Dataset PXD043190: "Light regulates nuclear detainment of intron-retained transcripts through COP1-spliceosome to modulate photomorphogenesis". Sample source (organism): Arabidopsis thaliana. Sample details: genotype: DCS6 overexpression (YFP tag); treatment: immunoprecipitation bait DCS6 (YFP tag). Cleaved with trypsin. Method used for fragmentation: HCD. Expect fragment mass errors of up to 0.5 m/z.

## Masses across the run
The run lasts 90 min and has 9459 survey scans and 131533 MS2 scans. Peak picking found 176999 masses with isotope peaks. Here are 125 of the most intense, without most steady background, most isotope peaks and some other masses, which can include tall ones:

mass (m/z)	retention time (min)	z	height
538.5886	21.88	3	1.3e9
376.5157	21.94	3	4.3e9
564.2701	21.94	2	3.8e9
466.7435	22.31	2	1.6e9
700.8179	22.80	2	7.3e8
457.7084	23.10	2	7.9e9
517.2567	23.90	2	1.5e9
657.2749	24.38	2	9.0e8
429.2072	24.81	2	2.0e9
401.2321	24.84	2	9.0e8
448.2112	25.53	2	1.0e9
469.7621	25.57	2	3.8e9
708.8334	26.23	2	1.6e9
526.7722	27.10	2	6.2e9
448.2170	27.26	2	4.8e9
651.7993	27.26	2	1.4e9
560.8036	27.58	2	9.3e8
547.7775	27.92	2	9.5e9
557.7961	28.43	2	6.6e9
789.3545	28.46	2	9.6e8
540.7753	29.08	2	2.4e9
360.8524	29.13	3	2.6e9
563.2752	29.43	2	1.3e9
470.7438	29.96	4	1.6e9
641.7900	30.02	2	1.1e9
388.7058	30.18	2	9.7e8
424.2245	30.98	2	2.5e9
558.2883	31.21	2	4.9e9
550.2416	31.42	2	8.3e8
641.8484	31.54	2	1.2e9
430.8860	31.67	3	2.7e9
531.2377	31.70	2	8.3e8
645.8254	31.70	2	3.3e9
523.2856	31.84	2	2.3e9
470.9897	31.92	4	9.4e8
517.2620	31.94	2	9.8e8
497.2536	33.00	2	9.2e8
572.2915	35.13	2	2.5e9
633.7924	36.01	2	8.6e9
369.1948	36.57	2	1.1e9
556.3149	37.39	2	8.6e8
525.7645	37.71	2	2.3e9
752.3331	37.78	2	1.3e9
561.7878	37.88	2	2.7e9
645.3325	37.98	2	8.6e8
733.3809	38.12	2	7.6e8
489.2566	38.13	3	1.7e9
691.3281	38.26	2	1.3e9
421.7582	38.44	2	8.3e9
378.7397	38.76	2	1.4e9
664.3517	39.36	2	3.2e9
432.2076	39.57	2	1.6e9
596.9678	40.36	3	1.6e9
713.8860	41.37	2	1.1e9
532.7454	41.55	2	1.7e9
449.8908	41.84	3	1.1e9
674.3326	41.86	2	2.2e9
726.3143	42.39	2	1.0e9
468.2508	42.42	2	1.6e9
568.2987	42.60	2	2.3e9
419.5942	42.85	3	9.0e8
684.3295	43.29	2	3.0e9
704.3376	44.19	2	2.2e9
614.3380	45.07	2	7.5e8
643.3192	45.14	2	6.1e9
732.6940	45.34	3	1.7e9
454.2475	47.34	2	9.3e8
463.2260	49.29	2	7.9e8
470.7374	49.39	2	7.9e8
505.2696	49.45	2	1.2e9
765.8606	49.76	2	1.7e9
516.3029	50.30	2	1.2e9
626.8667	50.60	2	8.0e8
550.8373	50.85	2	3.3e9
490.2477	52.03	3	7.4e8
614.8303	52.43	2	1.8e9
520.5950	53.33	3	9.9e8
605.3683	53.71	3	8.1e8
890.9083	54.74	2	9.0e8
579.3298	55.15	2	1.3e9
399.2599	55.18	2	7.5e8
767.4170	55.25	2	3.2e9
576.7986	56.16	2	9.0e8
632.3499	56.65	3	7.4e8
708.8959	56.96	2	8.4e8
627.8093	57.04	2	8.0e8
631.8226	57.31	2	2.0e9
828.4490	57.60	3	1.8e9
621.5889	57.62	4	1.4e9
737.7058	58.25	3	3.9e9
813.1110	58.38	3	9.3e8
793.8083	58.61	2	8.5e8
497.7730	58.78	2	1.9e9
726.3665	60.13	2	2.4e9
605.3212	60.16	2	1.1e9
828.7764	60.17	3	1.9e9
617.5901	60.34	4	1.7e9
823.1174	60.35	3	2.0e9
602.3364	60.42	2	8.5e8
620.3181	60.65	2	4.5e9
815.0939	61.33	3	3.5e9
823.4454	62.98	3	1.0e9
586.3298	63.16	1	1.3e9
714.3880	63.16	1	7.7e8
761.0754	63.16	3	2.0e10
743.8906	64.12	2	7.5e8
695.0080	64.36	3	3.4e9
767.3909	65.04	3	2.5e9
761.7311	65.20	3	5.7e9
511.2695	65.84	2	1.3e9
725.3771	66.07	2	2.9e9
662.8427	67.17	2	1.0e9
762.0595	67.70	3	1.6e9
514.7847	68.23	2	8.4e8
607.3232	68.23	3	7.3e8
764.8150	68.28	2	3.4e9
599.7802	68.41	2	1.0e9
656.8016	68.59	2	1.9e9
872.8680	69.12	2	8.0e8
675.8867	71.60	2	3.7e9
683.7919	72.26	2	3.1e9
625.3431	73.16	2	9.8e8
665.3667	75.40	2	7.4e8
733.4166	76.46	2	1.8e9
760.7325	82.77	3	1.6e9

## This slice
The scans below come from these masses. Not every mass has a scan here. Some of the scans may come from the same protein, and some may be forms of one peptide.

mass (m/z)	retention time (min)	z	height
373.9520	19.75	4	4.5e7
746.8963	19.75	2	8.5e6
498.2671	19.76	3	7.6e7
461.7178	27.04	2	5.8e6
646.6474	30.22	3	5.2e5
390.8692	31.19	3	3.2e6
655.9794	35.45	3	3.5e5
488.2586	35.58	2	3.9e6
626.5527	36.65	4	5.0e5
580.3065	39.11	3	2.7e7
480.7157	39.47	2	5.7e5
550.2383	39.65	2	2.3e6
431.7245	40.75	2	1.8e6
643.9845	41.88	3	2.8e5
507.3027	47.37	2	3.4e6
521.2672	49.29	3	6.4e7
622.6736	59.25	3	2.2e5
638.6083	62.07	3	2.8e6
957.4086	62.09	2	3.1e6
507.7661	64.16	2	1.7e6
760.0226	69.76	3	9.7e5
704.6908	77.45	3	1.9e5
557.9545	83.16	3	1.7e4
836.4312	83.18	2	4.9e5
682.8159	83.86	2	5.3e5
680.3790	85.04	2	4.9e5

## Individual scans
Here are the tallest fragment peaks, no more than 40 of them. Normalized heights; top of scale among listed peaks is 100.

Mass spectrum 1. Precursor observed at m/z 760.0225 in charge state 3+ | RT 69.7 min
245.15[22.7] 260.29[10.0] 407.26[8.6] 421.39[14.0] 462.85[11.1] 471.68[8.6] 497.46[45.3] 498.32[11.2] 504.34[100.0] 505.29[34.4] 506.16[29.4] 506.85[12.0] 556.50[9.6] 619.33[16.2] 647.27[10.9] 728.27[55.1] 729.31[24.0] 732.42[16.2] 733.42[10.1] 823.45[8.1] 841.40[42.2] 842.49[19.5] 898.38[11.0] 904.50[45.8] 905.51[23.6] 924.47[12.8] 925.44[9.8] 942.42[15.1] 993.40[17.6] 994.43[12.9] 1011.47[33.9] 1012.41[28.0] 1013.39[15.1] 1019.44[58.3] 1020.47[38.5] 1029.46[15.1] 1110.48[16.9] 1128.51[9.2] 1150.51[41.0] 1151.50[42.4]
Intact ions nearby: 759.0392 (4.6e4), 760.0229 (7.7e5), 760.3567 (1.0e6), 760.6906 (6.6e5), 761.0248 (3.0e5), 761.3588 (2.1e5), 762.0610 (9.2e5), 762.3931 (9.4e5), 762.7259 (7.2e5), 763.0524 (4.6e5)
Fragment assignments: 260.29 is y2 +IK, 407.26 is y3 +F, 504.34 is y4 +P, 619.33 is y5 +D, 732.42 is y6 +L, 904.50 is y8 +GD, 1019.44 is y9 +D, 1150.51 is y10 +M, 728.27 is b7, 841.40 is b8 +I, 421.39 is b8++, 942.42 is b9 +T, 471.68 is b9++, 1029.46 is b10 +S, 1128.51 is b11 +V, 823.45 is b8-H2O, 924.47 is b9-H2O, 1011.47 is b10-H2O, 1110.48 is b11-H2O, 505.29 is y4 isotope, 729.31 is b7 isotope, 733.42 is y6 isotope, 842.49 is b8 isotope, 905.51 is y8 isotope, 1020.47 is y9 isotope
First choice: TGHETSDITSVMDGDLDPFIK - 0.99
Protein: Peptide chain release factor PrfB1, chloroplastic (PRFB1, Q9LVY0)

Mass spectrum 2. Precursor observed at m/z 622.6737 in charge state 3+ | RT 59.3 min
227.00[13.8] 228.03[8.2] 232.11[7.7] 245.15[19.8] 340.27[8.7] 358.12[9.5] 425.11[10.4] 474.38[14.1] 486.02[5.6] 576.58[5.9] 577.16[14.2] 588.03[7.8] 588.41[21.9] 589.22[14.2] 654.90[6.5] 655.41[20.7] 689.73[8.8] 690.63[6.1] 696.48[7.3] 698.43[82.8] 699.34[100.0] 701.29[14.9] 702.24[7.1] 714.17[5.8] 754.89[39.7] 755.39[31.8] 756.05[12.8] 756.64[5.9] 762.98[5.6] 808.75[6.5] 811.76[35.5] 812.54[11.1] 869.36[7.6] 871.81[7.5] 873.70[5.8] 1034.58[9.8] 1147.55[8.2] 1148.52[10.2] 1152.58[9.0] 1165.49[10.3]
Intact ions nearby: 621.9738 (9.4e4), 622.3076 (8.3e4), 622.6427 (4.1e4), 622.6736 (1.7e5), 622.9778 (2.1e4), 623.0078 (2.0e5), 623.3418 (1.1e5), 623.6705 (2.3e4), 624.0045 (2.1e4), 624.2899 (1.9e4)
Fragment assignments: 232.11 is y2 +GR, 474.38 is y4 +IE, 588.41 is y5 +N, 701.29 is y6 +I, 1152.58 is y11, 577.16 is y11++, 654.90 is y12++ +R, 698.43 is y13++ +S, 754.89 is y14++ +I, 811.76 is y15++ +L, 869.36 is y16++ +D, 245.15 is b2 +ED, 358.12 is b3 +L, 714.17 is b6 +ISR, 1165.49 is b11, 227.00 is b2-H2O, 340.27 is b3-H2O, 696.48 is b6-H2O, 1034.58 is b10-H2O, 1147.55 is b11-H2O, 702.24 is y6 isotope
First choice: EDLISRPPSGLINIEGR - 0.99
Protein: Protein ANTAGONIST OF LIKE HETEROCHROMATIN PROTEIN 1 (ALP1, Q94K49)

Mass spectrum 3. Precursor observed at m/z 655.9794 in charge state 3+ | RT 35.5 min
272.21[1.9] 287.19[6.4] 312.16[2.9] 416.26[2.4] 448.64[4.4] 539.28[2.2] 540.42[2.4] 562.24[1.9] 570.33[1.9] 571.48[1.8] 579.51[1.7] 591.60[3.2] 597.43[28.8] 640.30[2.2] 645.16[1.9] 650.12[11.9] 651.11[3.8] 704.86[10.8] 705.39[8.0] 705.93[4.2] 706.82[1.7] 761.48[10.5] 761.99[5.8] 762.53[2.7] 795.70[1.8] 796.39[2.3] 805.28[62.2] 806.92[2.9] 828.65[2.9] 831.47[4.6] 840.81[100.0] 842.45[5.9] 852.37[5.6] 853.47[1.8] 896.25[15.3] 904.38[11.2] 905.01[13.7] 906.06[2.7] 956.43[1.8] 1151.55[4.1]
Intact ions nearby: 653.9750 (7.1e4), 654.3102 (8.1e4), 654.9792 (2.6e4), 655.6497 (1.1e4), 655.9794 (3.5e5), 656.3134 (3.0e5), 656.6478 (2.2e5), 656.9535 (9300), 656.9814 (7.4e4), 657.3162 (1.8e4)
Fragment assignments: 272.21 is y2 +PR, 416.26 is y4 +SG, 852.37 is y8, 1151.55 is y11 +PSD, 704.86 is y13++ +TR, 761.48 is y14++ +I, 805.28 is y15++ +S, 840.81 is y16++ +A, 904.38 is y17++ +Q, 287.19 is b3 +SAQ, 312.16 is y3-NH3, 831.47 is y16-H2O++, 597.43 is y17-H2O+++, 540.42 is b6-H2O, 896.25 is b18++ or y17-NH3++, 853.47 is y8 isotope
First choice: SAQASITRPSDSDSFSGPR - 0.99
Protein: SURP and G-patch domain-containing protein 1-like protein (At3g52120, Q94C11)

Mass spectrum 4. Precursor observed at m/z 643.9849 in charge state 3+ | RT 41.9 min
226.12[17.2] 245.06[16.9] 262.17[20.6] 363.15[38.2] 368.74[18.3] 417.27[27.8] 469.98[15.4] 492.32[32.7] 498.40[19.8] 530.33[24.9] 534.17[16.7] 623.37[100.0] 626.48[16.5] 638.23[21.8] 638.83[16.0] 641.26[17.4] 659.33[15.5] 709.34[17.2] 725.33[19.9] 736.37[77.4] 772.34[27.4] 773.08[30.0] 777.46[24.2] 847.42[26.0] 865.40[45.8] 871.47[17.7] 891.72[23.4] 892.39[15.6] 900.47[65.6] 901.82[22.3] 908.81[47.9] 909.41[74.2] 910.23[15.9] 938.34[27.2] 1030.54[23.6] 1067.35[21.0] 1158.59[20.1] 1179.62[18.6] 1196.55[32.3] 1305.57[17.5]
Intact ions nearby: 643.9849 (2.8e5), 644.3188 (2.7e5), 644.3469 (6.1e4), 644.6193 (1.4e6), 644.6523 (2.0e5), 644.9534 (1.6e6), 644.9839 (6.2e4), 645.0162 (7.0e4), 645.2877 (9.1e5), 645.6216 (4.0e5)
Fragment assignments: 417.27 is y3 +LER, 530.33 is y4 +L, 1030.54 is y9, 1305.57 is y11 +FQ, 909.41 is y16++, 900.47 is b8, 871.47 is y15-H2O++, 1158.59 is y10 or b11, 638.23 is precursor-H2O+++
First choice: IGTDTHFQGSNNQLLER - 0.90
Protein: AUGMIN subunit 5 (AUG5, Q9FMB4)

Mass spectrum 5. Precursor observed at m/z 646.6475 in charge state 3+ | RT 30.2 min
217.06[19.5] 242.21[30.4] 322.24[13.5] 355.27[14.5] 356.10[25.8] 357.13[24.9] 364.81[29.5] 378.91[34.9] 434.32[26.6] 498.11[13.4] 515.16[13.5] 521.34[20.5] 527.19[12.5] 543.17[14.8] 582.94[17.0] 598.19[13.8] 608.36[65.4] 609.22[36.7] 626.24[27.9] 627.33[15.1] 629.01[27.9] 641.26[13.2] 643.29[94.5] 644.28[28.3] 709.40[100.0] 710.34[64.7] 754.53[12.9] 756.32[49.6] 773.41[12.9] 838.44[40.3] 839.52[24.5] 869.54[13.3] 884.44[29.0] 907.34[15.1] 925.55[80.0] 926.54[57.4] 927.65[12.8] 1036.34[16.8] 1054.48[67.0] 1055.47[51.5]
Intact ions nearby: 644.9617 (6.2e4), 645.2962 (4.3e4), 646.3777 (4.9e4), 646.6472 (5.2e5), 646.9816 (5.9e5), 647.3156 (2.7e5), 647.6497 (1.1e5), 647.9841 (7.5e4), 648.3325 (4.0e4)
Fragment assignments: 434.32 is y4, 521.34 is y5 +S, 608.36 is y6 +S, 709.40 is y7 +T, 355.27 is y7++, 838.44 is y8 +E, 925.55 is y9 +S, 1054.48 is y10 +E, 242.21 is b2 +LK, 643.29 is b6, 322.24 is b6++, 756.32 is b7 +L, 378.91 is b7++, 884.44 is b8 +Q, 582.94 is y11-H2O++, 626.24 is b6-NH3, 627.33 is b6-NH3 isotope, 644.28 is b6 isotope, 839.52 is y8 isotope, 926.54 is y9 isotope, 1055.47 is y10 isotope
First choice: LKDDGNLQESETSSSSIK - 0.99
Protein: ATP-dependent zinc metalloprotease FTSH 9, chloroplastic (FTSH9, Q9FIM2)

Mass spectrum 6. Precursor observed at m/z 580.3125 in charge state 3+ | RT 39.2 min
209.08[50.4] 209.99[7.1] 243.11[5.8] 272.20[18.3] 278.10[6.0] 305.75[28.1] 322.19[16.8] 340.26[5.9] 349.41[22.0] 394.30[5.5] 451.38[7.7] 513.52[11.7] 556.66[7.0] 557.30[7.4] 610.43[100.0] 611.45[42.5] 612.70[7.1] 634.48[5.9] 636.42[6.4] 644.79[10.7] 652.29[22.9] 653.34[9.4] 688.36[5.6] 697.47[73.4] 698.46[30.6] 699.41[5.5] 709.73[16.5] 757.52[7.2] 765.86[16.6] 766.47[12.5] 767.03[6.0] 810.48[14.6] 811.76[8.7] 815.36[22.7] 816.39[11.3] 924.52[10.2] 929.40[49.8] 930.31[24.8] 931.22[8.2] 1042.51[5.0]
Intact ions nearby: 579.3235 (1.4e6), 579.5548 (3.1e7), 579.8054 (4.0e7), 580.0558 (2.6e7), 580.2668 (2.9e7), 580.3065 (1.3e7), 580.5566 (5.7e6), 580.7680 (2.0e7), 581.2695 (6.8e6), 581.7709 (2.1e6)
Fragment assignments: 272.20 is y2 +PR, 610.43 is y5 +PLK, 305.75 is y5++, 697.47 is y6 +S, 349.41 is y6++, 810.48 is y7 +I, 924.52 is y8 +N, 644.79 is y12++, 709.73 is y13++ +E, 765.86 is y14++ +L, 209.08 is b2 +AH, 322.19 is b3 +L, 451.38 is b4 +E, 652.29 is b7 +SGG, 815.36 is b8 +Y, 929.40 is b9 +N, 1042.51 is b10 +I, 513.52 is y4 or b10-NH3++, 611.45 is y5 isotope, 653.34 is b7 isotope, 698.46 is y6 isotope, 816.39 is b8 isotope, 930.31 is b9 isotope
First choice: AHLESGGYNISPLKPR - 0.99
Protein: Protein ENHANCED DISEASE RESISTANCE 2 (EDR2, F4JSE7)

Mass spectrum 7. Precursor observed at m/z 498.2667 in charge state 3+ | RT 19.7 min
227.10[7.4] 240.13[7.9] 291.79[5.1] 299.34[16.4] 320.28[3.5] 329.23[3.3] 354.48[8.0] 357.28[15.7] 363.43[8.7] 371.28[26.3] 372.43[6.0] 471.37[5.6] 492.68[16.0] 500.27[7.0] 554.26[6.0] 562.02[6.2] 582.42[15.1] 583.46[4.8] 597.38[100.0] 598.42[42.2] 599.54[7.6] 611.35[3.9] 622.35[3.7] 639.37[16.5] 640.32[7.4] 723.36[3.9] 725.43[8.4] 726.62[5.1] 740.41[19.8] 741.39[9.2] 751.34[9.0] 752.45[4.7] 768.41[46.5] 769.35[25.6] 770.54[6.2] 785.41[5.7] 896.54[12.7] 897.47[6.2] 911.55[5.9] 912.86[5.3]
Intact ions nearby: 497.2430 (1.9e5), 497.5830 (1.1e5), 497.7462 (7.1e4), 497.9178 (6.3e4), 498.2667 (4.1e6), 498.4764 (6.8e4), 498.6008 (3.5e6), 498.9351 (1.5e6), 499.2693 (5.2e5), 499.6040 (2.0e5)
Fragment assignments: 371.28 is y3 +PVR, 500.27 is y4 +E, 597.38 is y5 +P, 299.34 is y5++, 725.43 is y6 +K, 363.43 is y6++, 911.55 is y8 +GE, 357.28 is b3 +REA, 582.42 is b5 +PQ, 291.79 is b5++, 639.37 is b6 +G, 320.28 is b6++, 768.41 is b7 +E, 896.54 is b8 +K, 562.02 is b10++ +PE, 354.48 is y6-H2O++, 622.35 is b6-NH3, 751.34 is b7-NH3, 329.23 is a3, 740.41 is a7, 492.68 is precursor-H2O+++, 372.43 is y3 isotope, 583.46 is b5 isotope, 598.42 is y5 isotope, 640.32 is b6 isotope, 726.62 is y6 isotope, 752.45 is b7-NH3 isotope, 769.35 is b7 isotope, 897.47 is b8 isotope
First choice: REAPQGEKPEPVR - 0.99
Protein: Small ribosomal subunit protein uS19u (RPS15A, Q08112)

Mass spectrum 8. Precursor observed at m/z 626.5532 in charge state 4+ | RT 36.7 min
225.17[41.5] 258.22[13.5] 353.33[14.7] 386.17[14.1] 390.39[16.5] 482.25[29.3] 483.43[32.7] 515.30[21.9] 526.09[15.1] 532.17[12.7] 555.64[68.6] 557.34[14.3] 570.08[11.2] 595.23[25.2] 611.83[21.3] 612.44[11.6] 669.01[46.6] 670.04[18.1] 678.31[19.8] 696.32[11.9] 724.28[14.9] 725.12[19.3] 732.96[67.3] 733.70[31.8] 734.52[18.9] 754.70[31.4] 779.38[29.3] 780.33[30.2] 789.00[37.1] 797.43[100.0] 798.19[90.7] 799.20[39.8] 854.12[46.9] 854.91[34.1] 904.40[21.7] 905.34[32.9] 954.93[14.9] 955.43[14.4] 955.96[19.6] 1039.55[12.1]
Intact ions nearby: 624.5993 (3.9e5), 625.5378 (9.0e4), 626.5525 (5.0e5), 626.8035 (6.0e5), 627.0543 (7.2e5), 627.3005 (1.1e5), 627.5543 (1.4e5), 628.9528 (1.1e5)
Fragment assignments: 386.17 is y3 +PNR, 515.30 is y4 +E, 258.22 is y4++, 611.83 is y10++, 669.01 is y11++ +N, 732.96 is y12++ +Q, 532.17 is y13+++ +E, 854.12 is y14++ +I, 904.40 is y15++ +T, 954.93 is y16++ +T, 225.17 is b2 +SH, 353.33 is b3 +Q, 482.25 is b4 +E, 595.23 is b5 +L, 696.32 is b6 +T, 1039.55 is b9 +TIE, 678.31 is b6-H2O, 779.38 is b7-H2O, 797.43 is b7 or y13++
First choice: SHQELTTIEQNIHGREDEPNR - 0.99
Protein: Polypyrimidine tract-binding protein homolog 3 (At1g43190, Q6ICX4)

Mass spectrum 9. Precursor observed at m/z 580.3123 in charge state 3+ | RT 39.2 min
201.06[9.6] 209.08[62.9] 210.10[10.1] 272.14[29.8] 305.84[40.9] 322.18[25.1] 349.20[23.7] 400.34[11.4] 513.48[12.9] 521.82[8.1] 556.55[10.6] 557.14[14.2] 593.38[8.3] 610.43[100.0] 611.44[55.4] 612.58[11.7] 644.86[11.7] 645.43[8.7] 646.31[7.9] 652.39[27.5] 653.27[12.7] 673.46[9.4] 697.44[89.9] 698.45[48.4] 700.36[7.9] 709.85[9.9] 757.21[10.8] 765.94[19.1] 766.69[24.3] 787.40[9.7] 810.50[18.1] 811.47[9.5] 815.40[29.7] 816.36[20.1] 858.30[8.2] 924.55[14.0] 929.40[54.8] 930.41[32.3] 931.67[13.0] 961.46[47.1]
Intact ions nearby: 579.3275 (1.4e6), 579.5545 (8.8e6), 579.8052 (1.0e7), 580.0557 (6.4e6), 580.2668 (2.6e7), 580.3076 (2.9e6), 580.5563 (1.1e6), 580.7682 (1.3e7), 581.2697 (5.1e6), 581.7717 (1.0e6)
The same precursor as scan 6 and at about the same time. Recurring here: scan 6's y5++, y6, y6++, y7, y8, y12++, y13++ and y14++.
Fragment assignments: 272.14 is y2 +PR, 400.34 is y3 +K, 610.43 is y5 +PL, 305.84 is y5++, 697.44 is y6 +S, 349.20 is y6++, 810.50 is y7 +I, 924.55 is y8 +N, 644.86 is y12++, 709.85 is y13++ +E, 765.94 is y14++ +L, 209.08 is b2 +AH, 322.18 is b3 +L, 652.39 is b7, 815.40 is b8 +Y, 929.40 is b9 +N, 521.82 is b10++ +I, 593.38 is y5-NH3, 700.36 is y13-H2O++, 513.48 is y4 or b10-NH3++, 653.27 is b7 isotope, 698.45 is y6 isotope, 811.47 is y7 isotope, 816.36 is b8 isotope, 930.41 is b9 isotope
First choice: AHLESGGYNISPLKPR - 0.99
Protein: Protein ENHANCED DISEASE RESISTANCE 2 (EDR2, F4JSE7)

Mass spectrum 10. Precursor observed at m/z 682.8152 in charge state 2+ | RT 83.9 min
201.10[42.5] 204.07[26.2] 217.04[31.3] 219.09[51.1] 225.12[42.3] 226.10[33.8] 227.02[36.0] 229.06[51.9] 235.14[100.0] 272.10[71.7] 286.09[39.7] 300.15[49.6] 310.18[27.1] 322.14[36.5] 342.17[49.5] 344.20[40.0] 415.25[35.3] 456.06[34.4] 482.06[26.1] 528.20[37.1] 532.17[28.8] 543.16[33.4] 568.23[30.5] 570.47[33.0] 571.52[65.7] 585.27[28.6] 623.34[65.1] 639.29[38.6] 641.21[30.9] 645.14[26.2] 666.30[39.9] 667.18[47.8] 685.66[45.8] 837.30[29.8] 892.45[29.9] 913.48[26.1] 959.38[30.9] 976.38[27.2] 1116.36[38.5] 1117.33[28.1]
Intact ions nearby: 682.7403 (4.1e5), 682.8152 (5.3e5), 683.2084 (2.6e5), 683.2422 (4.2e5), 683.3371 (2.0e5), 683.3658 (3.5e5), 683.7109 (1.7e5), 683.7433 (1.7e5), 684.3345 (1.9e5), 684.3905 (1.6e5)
Fragment assignments: 235.14 is y2 +TD, 322.14 is y3 +S, 568.23 is y5 +DM, 272.10 is b3 +GVD, 482.06 is b5-H2O
First choice: GVDLDALLDMSTD - 0.35
Protein: Small ribosomal subunit protein uS19u (RPS15A, Q08112) (or a close relative), if the peptide is right

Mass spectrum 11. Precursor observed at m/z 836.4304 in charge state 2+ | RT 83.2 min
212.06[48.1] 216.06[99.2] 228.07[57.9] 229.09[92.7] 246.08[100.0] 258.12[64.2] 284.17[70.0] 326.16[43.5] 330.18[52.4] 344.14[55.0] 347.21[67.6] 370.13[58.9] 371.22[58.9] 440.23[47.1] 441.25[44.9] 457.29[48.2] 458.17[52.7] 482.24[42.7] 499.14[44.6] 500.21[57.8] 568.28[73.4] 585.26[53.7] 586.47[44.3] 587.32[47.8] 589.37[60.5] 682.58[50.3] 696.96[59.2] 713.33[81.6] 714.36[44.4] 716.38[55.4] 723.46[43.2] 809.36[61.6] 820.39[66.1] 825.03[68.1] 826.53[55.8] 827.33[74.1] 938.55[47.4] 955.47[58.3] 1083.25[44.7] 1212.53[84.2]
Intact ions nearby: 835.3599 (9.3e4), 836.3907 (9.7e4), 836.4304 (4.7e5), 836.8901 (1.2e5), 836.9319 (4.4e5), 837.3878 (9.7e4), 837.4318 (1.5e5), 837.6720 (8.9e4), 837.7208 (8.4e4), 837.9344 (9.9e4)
Fragment assignments: 246.08 is y2 +NL, 347.21 is y3 +T, 589.37 is y5 +EI, 344.14 is b4, 457.29 is b5 +L, 585.26 is b6 +Q, 713.33 is b7 +Q, 826.53 is b8 +L, 955.47 is b9 +E, 1212.53 is b11 +QE, 212.06 is b3-H2O, 326.16 is b4-H2O, 440.23 is b5-NH3, 568.28 is b6-NH3, 827.33 is precursor-H2O++, 714.36 is b7 isotope
First choice: ASANLQQLEQEITNL - 0.99
Protein: Peptide chain release factor PrfB1, chloroplastic (PRFB1, Q9LVY0)

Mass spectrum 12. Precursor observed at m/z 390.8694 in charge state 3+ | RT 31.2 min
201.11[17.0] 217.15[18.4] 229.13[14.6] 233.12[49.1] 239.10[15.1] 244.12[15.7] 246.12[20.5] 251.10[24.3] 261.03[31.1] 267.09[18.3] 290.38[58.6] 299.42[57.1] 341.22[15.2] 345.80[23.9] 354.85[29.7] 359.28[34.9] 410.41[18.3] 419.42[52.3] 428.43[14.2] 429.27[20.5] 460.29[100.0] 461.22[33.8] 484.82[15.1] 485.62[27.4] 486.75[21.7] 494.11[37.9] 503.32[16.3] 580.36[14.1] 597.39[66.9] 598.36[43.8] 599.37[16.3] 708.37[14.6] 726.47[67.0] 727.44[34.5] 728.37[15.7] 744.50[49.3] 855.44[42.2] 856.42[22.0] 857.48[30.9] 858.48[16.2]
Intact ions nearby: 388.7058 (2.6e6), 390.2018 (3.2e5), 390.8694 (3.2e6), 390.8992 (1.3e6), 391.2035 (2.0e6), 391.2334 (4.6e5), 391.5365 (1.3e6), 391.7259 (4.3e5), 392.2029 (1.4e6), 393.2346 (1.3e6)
Fragment assignments: 246.12 is y2 +AR, 359.28 is y3 +L, 460.29 is y4 +T, 597.39 is y5 +H, 299.42 is y5++, 726.47 is y6 +E, 855.44 is y7 +E, 428.43 is y7++, 494.11 is y8++ +M, 229.13 is y2-NH3, 341.22 is y3-H2O, 580.36 is y5-NH3, 708.37 is y6-H2O, 354.85 is y6-H2O++, 484.82 is y8-H2O++, 461.22 is y4 isotope, 727.44 is y6 isotope, 856.42 is y7 isotope
First choice: AIMEEHTLAR - 0.99
Protein: Cytochrome P450 98A3 (CYP98A3, O22203)

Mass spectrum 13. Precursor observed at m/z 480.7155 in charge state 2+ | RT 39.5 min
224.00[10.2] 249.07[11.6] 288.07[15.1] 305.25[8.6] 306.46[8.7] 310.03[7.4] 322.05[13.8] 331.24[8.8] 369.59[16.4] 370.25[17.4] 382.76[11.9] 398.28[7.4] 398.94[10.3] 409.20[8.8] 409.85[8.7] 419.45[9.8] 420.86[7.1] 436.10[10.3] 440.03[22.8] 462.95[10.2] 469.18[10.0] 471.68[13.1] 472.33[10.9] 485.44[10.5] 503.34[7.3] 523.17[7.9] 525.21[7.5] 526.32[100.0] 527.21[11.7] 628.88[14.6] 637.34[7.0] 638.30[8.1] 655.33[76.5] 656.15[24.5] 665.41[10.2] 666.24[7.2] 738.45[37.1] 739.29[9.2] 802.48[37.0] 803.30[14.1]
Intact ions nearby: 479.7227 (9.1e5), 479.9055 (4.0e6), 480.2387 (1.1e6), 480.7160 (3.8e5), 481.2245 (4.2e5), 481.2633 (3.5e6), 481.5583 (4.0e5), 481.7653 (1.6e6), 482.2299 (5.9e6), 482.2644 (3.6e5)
Fragment assignments: 322.05 is y2 +FR, 469.18 is y3 +F, 526.32 is y4 +G, 655.33 is y5 +E, 802.48 is y6 +M[+15.9949], 305.25 is y2-NH3, 637.34 is y5-H2O, 638.30 is y5-NH3, 288.07 is b3-H2O, 471.68 is precursor-H2O++, 527.21 is y4 isotope, 656.15 is y5 isotope, 803.30 is y6 isotope
First choice: GTM[+15.9949]EGFFR - 0.99
Protein: Glutathione gamma-glutamylcysteinyltransferase 1 (PCS1, Q9S7Z3)

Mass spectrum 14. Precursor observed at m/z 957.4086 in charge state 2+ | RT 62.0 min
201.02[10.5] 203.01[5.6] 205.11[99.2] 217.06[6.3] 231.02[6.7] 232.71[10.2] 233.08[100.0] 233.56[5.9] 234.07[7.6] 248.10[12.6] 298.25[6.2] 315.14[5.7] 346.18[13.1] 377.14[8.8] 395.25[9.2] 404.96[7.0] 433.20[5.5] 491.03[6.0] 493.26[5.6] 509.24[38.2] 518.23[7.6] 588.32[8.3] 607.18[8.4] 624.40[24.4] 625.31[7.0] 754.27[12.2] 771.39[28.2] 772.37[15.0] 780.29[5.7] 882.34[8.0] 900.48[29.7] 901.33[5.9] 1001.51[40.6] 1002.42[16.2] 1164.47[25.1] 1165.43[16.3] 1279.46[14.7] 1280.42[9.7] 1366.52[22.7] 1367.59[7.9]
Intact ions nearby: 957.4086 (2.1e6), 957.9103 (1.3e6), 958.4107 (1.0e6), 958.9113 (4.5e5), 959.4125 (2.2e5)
Fragment assignments: 248.10 is y2 +TK, 395.25 is y3 +F, 509.24 is y4 +N, 624.40 is y5 +D, 771.39 is y6 +F, 900.48 is y7 +E, 1001.51 is y8 +T, 1164.47 is y9 +Y, 1279.46 is y10 +D, 1366.52 is y11 +S, 233.08 is b2 +TM, 346.18 is b3 +I, 433.20 is b4 +S, 231.02 is y2-NH3, 377.14 is y3-H2O, 754.27 is y6-NH3, 882.34 is y7-H2O, 205.11 is a2, 607.18 is a6 or y5-NH3, 625.31 is y5 isotope, 772.37 is y6 isotope, 901.33 is y7 isotope, 1002.42 is y8 isotope, 1165.43 is y9 isotope, 1280.42 is y10 isotope, 1367.59 is y11 isotope
First choice: TMISDSDYTEFDNFTK - 0.99
Protein: Large ribosomal subunit protein uL4z (RPL4A, Q9SF40) (or a close relative)

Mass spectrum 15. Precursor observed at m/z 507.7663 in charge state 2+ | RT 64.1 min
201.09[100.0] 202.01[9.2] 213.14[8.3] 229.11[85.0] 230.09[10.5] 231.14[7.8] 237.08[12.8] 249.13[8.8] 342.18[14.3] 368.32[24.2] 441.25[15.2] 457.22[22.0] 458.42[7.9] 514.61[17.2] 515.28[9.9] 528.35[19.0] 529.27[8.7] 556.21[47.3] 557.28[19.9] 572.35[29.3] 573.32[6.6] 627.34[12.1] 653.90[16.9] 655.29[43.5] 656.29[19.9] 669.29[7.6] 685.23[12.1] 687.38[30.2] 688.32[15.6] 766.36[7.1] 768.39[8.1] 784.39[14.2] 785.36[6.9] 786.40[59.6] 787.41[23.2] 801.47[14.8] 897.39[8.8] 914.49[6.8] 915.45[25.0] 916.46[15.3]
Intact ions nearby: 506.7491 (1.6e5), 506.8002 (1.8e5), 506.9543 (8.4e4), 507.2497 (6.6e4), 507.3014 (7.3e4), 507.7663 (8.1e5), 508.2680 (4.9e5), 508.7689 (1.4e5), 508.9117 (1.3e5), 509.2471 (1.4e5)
Fragment assignments: 368.32 is y3 +HVL, 515.28 is y4 +F, 572.35 is y5 +G, 687.38 is y6 +D, 786.40 is y7 +V, 915.45 is y8 +E, 229.11 is b2 +VE, 784.39 is b7, 213.14 is y2-H2O, 669.29 is y6-H2O, 768.39 is y7-H2O, 766.36 is b7-H2O, 201.09 is a2, 573.32 is y5 isotope, 688.32 is y6 isotope, 785.36 is b7 isotope, 787.41 is y7 isotope, 916.46 is y8 isotope
First choice: VEVDGFHVL - 0.99
Protein: ATP-dependent zinc metalloprotease FTSH 9, chloroplastic (FTSH9, Q9FIM2)

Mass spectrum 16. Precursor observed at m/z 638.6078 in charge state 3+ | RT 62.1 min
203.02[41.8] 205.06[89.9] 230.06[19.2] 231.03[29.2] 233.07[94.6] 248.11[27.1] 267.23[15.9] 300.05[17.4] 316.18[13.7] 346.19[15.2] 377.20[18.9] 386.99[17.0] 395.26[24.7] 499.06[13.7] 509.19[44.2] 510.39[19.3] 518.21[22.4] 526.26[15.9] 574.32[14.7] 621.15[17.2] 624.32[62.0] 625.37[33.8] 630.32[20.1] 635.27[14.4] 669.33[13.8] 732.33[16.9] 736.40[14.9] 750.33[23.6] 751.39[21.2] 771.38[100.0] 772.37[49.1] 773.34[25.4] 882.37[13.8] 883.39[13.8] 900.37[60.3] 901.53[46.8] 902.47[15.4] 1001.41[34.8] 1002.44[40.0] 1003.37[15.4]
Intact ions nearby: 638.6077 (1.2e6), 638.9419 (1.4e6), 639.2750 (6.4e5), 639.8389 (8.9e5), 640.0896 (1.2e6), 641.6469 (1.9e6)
The same neutral mass as scan 14, at another charge and at about the same time. Recurring here: scan 14's b3, y2, y3, y4, y5, y6, y7 and y8.
Fragment assignments: 248.11 is y2 +TK, 395.26 is y3 +F, 509.19 is y4 +N, 624.32 is y5 +D, 771.38 is y6 +F, 900.37 is y7 +E, 1001.41 is y8 +T, 233.07 is b2 +TM, 346.19 is b3 +I, 635.27 is b6 +SDS, 750.33 is b7 +D, 230.06 is y2-H2O, 231.03 is y2-NH3, 377.20 is y3-H2O, 882.37 is y7-H2O, 883.39 is y7-NH3, 205.06 is a2, 732.33 is b7-H2O or y12-H2O++, 625.37 is y5 isotope, 772.37 is y6 isotope
First choice: TMISDSDYTEFDNFTK - 0.99
Protein: Large ribosomal subunit protein uL4z (RPL4A, Q9SF40) (or a close relative)

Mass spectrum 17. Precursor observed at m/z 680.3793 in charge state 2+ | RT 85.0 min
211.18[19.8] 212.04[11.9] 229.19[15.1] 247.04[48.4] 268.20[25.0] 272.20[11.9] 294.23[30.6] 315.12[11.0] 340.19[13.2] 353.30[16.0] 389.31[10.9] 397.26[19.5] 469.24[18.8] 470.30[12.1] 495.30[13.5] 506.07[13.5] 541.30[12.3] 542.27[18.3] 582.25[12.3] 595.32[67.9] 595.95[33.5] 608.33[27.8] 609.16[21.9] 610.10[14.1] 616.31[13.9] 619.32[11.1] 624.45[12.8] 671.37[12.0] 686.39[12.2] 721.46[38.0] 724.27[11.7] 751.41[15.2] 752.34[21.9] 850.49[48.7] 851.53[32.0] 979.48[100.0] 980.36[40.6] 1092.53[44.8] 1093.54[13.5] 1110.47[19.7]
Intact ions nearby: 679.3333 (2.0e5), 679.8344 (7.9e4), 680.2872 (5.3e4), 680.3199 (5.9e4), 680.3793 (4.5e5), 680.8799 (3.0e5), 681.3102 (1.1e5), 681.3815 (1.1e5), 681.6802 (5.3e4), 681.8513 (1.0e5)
Fragment assignments: 294.23 is y2 +FK, 608.33 is y5 +SNL, 721.46 is y6 +L, 850.49 is y7 +E, 979.48 is y8 +E, 1092.53 is y9 +L, 595.32 is y10++ +P, 268.20 is b3 +LGP, 752.34 is b7, 389.31 is y3-H2O, 353.30 is a4, 671.37 is precursor-H2O++, 851.53 is y7 isotope, 980.36 is y8 isotope, 1093.54 is y9 isotope
First choice: LGPLEELSNLFK - 0.99
Protein: Urease accessory protein G (AT9943_LOCUS8474, A0A7G2EHD2)

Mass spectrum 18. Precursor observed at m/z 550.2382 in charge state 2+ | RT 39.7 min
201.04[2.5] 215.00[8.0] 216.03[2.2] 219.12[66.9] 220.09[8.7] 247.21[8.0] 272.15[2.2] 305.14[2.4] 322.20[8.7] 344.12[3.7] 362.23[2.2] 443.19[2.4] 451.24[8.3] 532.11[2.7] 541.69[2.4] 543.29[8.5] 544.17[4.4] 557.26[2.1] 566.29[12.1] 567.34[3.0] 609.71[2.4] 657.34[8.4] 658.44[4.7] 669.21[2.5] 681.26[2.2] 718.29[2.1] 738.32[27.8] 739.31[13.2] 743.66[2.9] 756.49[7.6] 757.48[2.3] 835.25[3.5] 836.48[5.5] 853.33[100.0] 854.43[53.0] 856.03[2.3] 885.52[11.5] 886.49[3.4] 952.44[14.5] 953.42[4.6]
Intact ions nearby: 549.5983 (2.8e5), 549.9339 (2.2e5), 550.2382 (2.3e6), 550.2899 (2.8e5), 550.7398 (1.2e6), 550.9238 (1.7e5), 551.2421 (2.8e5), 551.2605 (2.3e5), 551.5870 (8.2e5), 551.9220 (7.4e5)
Fragment assignments: 322.20 is y2 +FR, 451.24 is y3 +E, 566.29 is y4 +D, 681.26 is y5 +D, 738.32 is y6 +G, 853.33 is y7 +D, 952.44 is y8 +V, 247.21 is b2 +FV, 362.23 is b3 +D, 305.14 is y2-NH3, 835.25 is y7-H2O, 344.12 is b3-H2O, 219.12 is a2, 567.34 is y4 isotope, 739.31 is y6 isotope, 854.43 is y7 isotope, 953.42 is y8 isotope
First choice: FVDGDDEFR - 0.99
Protein: Protein ENHANCED DISEASE RESISTANCE 2 (EDR2, F4JSE7) (or a close relative)

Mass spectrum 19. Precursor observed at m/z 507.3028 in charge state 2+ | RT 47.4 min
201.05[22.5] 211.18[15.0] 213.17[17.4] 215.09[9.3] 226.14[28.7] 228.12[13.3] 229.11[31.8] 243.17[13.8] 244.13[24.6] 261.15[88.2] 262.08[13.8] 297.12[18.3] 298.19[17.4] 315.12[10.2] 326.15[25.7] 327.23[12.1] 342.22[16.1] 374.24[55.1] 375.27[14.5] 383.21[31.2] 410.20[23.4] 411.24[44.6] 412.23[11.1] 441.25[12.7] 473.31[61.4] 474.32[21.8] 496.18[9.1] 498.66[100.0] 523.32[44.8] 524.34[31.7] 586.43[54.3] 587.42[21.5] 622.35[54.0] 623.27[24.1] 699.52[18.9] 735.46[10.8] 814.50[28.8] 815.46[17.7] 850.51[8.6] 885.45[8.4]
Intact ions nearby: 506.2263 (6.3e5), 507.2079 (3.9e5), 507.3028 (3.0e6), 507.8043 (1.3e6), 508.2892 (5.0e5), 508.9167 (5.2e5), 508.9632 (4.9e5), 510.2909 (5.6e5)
Fragment assignments: 261.15 is y2 +NK, 374.24 is y3 +I, 473.31 is y4 +V, 586.43 is y5 +L, 699.52 is y6 +L, 814.50 is y7 +D, 885.45 is y8 +A, 315.12 is b3 +QAD, 243.17 is y2-H2O, 244.13 is y2-NH3, 297.12 is b3-H2O, 410.20 is b4-H2O, 411.24 is b4-NH3, 523.32 is b5-H2O, 622.35 is b6-H2O, 735.46 is b7-H2O, 850.51 is b8-NH3, 498.66 is precursor-H2O++, 375.27 is y3 isotope, 412.23 is b4-NH3 isotope, 474.32 is y4 isotope, 587.42 is y5 isotope, 623.27 is b6-H2O isotope, 815.46 is y7 isotope
First choice: QADLLVINK - 0.99
Protein: Urease accessory protein G (AT9943_LOCUS8474, A0A7G2EHD2)

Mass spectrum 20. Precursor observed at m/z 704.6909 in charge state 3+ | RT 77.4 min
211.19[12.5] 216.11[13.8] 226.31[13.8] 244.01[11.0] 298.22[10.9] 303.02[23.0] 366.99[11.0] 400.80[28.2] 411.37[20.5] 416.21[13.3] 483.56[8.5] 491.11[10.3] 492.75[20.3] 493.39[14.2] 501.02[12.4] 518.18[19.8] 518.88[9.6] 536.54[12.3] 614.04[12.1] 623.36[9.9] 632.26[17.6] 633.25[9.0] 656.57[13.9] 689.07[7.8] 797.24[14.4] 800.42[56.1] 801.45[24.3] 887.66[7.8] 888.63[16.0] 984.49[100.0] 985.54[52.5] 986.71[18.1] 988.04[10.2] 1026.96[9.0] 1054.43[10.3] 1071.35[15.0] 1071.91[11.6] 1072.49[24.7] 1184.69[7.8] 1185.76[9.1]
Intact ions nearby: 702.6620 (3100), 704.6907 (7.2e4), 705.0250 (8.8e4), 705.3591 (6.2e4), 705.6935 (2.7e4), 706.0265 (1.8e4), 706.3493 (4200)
Fragment assignments: 416.21 is y4, 632.26 is y6 +SE, 800.42 is y8 +PA, 400.80 is y8++, 887.66 is y9 +S, 984.49 is y10 +P, 492.75 is y10++, 536.54 is y11++ +S, 1184.69 is y12 +L, 303.02 is b2 +[+42.0106]-ME, 518.18 is b4 +NT, 689.07 is y14-H2O++, 633.25 is y6 isotope, 801.45 is y8 isotope, 985.54 is y10 isotope
First choice: [+42.0106]-MENTLSPLLSPSPASEVAAR - 0.90
Protein: hypothetical protein (AT9943_LOCUS2598, A0A7G2DWT3)

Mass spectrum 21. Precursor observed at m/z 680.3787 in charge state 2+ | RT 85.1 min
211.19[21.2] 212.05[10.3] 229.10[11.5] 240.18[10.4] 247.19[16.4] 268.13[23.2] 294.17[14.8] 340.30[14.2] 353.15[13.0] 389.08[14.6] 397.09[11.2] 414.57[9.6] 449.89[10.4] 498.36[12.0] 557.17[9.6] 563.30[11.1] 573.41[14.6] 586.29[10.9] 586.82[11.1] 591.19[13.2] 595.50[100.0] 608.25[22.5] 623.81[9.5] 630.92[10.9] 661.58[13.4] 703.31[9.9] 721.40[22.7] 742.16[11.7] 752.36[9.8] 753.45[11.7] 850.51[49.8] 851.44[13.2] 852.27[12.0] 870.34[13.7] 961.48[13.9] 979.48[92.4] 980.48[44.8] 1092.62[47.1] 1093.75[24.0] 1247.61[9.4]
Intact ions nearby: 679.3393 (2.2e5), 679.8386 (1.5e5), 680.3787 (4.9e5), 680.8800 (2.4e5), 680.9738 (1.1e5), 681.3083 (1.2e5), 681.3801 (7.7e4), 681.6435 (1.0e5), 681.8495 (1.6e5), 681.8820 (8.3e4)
The same precursor as scan 17 and at about the same time. Shared peaks include that scan's b7, y2, y5, y6, y7, y8, y9 and y10++.
Fragment assignments: 294.17 is y2 +FK, 608.25 is y5 +SNL, 721.40 is y6 +L, 850.51 is y7 +E, 979.48 is y8 +E, 1092.62 is y9 +L, 595.50 is y10++ +P, 623.81 is y11++ +G, 268.13 is b3 +LGP, 752.36 is b7, 961.48 is y8-H2O, 240.18 is a3, 353.15 is a4, 851.44 is y7 isotope, 980.48 is y8 isotope, 1093.75 is y9 isotope
First choice: LGPLEELSNLFK - 0.99
Protein: Urease accessory protein G (AT9943_LOCUS8474, A0A7G2EHD2)

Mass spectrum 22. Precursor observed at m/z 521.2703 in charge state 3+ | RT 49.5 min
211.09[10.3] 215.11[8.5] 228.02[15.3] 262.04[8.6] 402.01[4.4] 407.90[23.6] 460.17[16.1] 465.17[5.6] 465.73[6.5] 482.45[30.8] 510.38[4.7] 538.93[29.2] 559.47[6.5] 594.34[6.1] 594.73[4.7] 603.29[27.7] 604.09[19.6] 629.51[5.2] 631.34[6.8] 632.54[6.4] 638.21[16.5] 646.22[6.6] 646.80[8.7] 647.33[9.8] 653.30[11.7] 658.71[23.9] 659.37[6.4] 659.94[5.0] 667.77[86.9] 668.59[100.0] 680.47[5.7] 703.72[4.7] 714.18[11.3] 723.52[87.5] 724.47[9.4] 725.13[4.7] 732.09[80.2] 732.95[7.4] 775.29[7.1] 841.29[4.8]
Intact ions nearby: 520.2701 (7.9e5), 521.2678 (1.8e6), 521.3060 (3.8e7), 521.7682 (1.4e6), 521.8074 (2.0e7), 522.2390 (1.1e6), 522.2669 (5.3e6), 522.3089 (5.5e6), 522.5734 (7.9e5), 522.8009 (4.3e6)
Fragment assignments: 460.17 is y4, 407.90 is y7++ +RVV, 465.17 is y8++ +D, 538.93 is y9++ +F, 603.29 is y10++ +E, 667.77 is y11++ +E, 732.09 is y12++ +Q, 228.02 is b2 +VQ, 594.34 is y10-H2O++, 211.09 is b2-NH3
First choice: VQEEFDRVVGLDR - 0.99
Protein: Cytochrome P450 98A3 (CYP98A3, O22203)

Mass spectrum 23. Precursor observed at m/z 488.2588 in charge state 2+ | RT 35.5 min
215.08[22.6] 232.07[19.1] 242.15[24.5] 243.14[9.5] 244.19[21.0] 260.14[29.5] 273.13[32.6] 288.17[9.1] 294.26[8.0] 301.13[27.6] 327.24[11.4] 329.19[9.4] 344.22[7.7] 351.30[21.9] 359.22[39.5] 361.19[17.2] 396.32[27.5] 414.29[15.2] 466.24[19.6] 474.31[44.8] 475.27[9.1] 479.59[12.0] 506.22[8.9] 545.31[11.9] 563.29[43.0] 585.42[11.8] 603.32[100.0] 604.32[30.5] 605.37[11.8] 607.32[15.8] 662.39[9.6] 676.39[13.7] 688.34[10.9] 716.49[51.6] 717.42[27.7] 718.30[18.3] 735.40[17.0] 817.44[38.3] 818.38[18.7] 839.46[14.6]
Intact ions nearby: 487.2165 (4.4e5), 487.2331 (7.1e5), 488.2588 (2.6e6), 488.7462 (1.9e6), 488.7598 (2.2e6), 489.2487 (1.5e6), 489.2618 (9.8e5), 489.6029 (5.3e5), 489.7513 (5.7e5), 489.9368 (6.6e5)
Fragment assignments: 361.19 is y3 +EGR, 474.31 is y4 +I, 603.32 is y5 +E, 716.49 is y6 +L, 817.44 is y7 +T, 260.14 is b3 +SAT, 215.08 is y2-NH3, 344.22 is y3-NH3, 242.15 is b3-H2O, 232.07 is y2 or a3, 475.27 is y4 isotope, 604.32 is y5 isotope, 717.42 is y6 isotope, 818.38 is y7 isotope
First choice: SATLEIEGR - 0.99
Protein: Peptide chain release factor PrfB1, chloroplastic (PRFB1, Q9LVY0)

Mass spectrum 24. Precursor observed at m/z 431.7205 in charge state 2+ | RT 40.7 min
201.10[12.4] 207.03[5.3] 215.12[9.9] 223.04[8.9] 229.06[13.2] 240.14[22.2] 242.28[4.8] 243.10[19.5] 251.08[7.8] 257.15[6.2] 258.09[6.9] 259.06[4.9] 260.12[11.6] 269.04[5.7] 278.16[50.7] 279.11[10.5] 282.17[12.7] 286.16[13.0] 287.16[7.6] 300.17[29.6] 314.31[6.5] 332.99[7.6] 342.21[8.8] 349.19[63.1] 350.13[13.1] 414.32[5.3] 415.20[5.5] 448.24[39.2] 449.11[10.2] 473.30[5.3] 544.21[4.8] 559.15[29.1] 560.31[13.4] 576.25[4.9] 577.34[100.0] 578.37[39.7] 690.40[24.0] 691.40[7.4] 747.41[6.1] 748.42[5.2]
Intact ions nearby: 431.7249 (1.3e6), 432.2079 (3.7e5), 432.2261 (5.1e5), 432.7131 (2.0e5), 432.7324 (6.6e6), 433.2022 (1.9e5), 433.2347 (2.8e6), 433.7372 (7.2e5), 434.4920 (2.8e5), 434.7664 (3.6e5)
Fragment assignments: 278.16 is y2 +MK, 349.19 is y3 +A, 448.24 is y4 +V, 577.34 is y5 +E, 690.40 is y6 +L, 747.41 is y7 +G, 286.16 is b3 +DGL, 415.20 is b4 +E, 260.12 is y2-H2O, 258.09 is a3, 350.13 is y3 isotope, 449.11 is y4 isotope, 578.37 is y5 isotope, 691.40 is y6 isotope
First choice: DGLEVAMK - 0.99
Protein: Protein ABC transporter 1, mitochondrial (ABC1, Q9SBB2)

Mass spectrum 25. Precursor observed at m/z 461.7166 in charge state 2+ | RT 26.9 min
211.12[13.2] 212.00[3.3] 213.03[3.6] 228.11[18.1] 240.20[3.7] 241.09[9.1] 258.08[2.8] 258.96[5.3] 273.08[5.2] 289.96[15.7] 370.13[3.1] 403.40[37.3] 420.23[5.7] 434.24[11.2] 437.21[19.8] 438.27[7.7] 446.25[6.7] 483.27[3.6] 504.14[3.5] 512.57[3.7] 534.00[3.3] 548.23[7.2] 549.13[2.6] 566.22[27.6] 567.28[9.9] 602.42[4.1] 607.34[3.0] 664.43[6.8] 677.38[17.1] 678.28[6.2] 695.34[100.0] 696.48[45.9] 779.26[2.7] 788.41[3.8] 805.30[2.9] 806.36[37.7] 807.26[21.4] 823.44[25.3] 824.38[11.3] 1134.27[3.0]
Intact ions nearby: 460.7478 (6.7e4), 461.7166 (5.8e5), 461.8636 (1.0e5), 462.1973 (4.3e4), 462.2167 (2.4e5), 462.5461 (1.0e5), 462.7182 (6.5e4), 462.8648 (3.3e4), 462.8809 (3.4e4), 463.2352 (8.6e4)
Fragment assignments: 289.96 is y2 +DR, 437.21 is y3 +F, 566.22 is y4 +E, 695.34 is y5 +E, 823.44 is y6 +Q, 228.11 is b2 +VQ, 273.08 is y2-NH3, 420.23 is y3-NH3, 548.23 is y4-H2O, 805.30 is y6-H2O, 806.36 is y6-NH3, 403.40 is y6-H2O++, 211.12 is b2-NH3, 438.27 is y3 isotope, 567.28 is y4 isotope, 696.48 is y5 isotope, 807.26 is y6-NH3 isotope, 824.38 is y6 isotope
First choice: VQEEFDR - 0.99
Protein: Cytochrome P450 98A3 (CYP98A3, O22203)

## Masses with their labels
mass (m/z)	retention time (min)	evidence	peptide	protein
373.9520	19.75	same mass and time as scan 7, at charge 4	REAPQGEKPEPVR	RPS15A
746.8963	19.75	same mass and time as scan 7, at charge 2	REAPQGEKPEPVR	RPS15A
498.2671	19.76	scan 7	REAPQGEKPEPVR	RPS15A
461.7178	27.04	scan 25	VQEEFDR	CYP98A3
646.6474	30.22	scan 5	LKDDGNLQESETSSSSIK	FTSH9
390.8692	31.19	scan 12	AIMEEHTLAR	CYP98A3
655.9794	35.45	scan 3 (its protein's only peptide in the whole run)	SAQASITRPSDSDSFSGPR	At3g52120 (rests on one peptide)
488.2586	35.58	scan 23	SATLEIEGR	PRFB1
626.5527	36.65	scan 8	SHQELTTIEQNIHGREDEPNR	At1g43190
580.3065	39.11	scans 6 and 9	AHLESGGYNISPLKPR	EDR2
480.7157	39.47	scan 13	GTM[+15.9949]EGFFR	PCS1
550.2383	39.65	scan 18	FVDGDDEFR	EDR2 (or a close relative)
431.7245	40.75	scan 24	DGLEVAMK	ABC1
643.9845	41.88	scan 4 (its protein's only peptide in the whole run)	IGTDTHFQGSNNQLLER	AUG5 (rests on one peptide)
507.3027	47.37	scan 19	QADLLVINK	Urease accessory protein G (A0A7G2EHD2)
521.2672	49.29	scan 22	VQEEFDRVVGLDR	CYP98A3
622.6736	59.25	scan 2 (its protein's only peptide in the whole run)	EDLISRPPSGLINIEGR	ALP1 (rests on one peptide)
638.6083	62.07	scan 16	TMISDSDYTEFDNFTK	RPL4A (or a close relative)
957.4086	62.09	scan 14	TMISDSDYTEFDNFTK	RPL4A (or a close relative)
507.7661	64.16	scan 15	VEVDGFHVL	FTSH9
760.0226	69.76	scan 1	TGHETSDITSVMDGDLDPFIK	PRFB1
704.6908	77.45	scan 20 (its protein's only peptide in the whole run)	[+42.0106]-MENTLSPLLSPSPASEVAAR	hypothetical protein (A0A7G2DWT3) (rests on one peptide)
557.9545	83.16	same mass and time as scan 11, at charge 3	ASANLQQLEQEITNL	PRFB1
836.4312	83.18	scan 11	ASANLQQLEQEITNL	PRFB1
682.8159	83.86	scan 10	GVDLDALLDMSTD (only a guess)	RPS15A (or a close relative), if the peptide is right
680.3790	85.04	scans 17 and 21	LGPLEELSNLFK	Urease accessory protein G (A0A7G2EHD2)

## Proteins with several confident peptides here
- Scans 1, 11 and 23: 3 peptides of Peptide chain release factor PrfB1, chloroplastic (PRFB1, Q9LVY0). These scans cover residues 100-114, 257-265 and 419-439 of its 456 residues.
- Scans 5 and 15: 2 peptides of ATP-dependent zinc metalloprotease FTSH 9, chloroplastic (FTSH9, Q9FIM2). These scans cover residues 193-201 and 204-221 of its 806 residues.
- Scans 6, 9 and 18: 2 peptides of Protein ENHANCED DISEASE RESISTANCE 2 (EDR2, F4JSE7). These scans cover residues 329-344 and 599-607 of its 718 residues. 1 of the peptides could also come from a close relative.
- Scans 12, 22 and 25: 3 peptides of Cytochrome P450 98A3 (CYP98A3, O22203). These scans cover residues 252-261 and 325-337 of its 508 residues.
- Scans 17, 19 and 21: 2 peptides of Urease accessory protein G (AT9943_LOCUS8474, A0A7G2EHD2). These scans cover residues 311-322 and 369-377 of its 435 residues.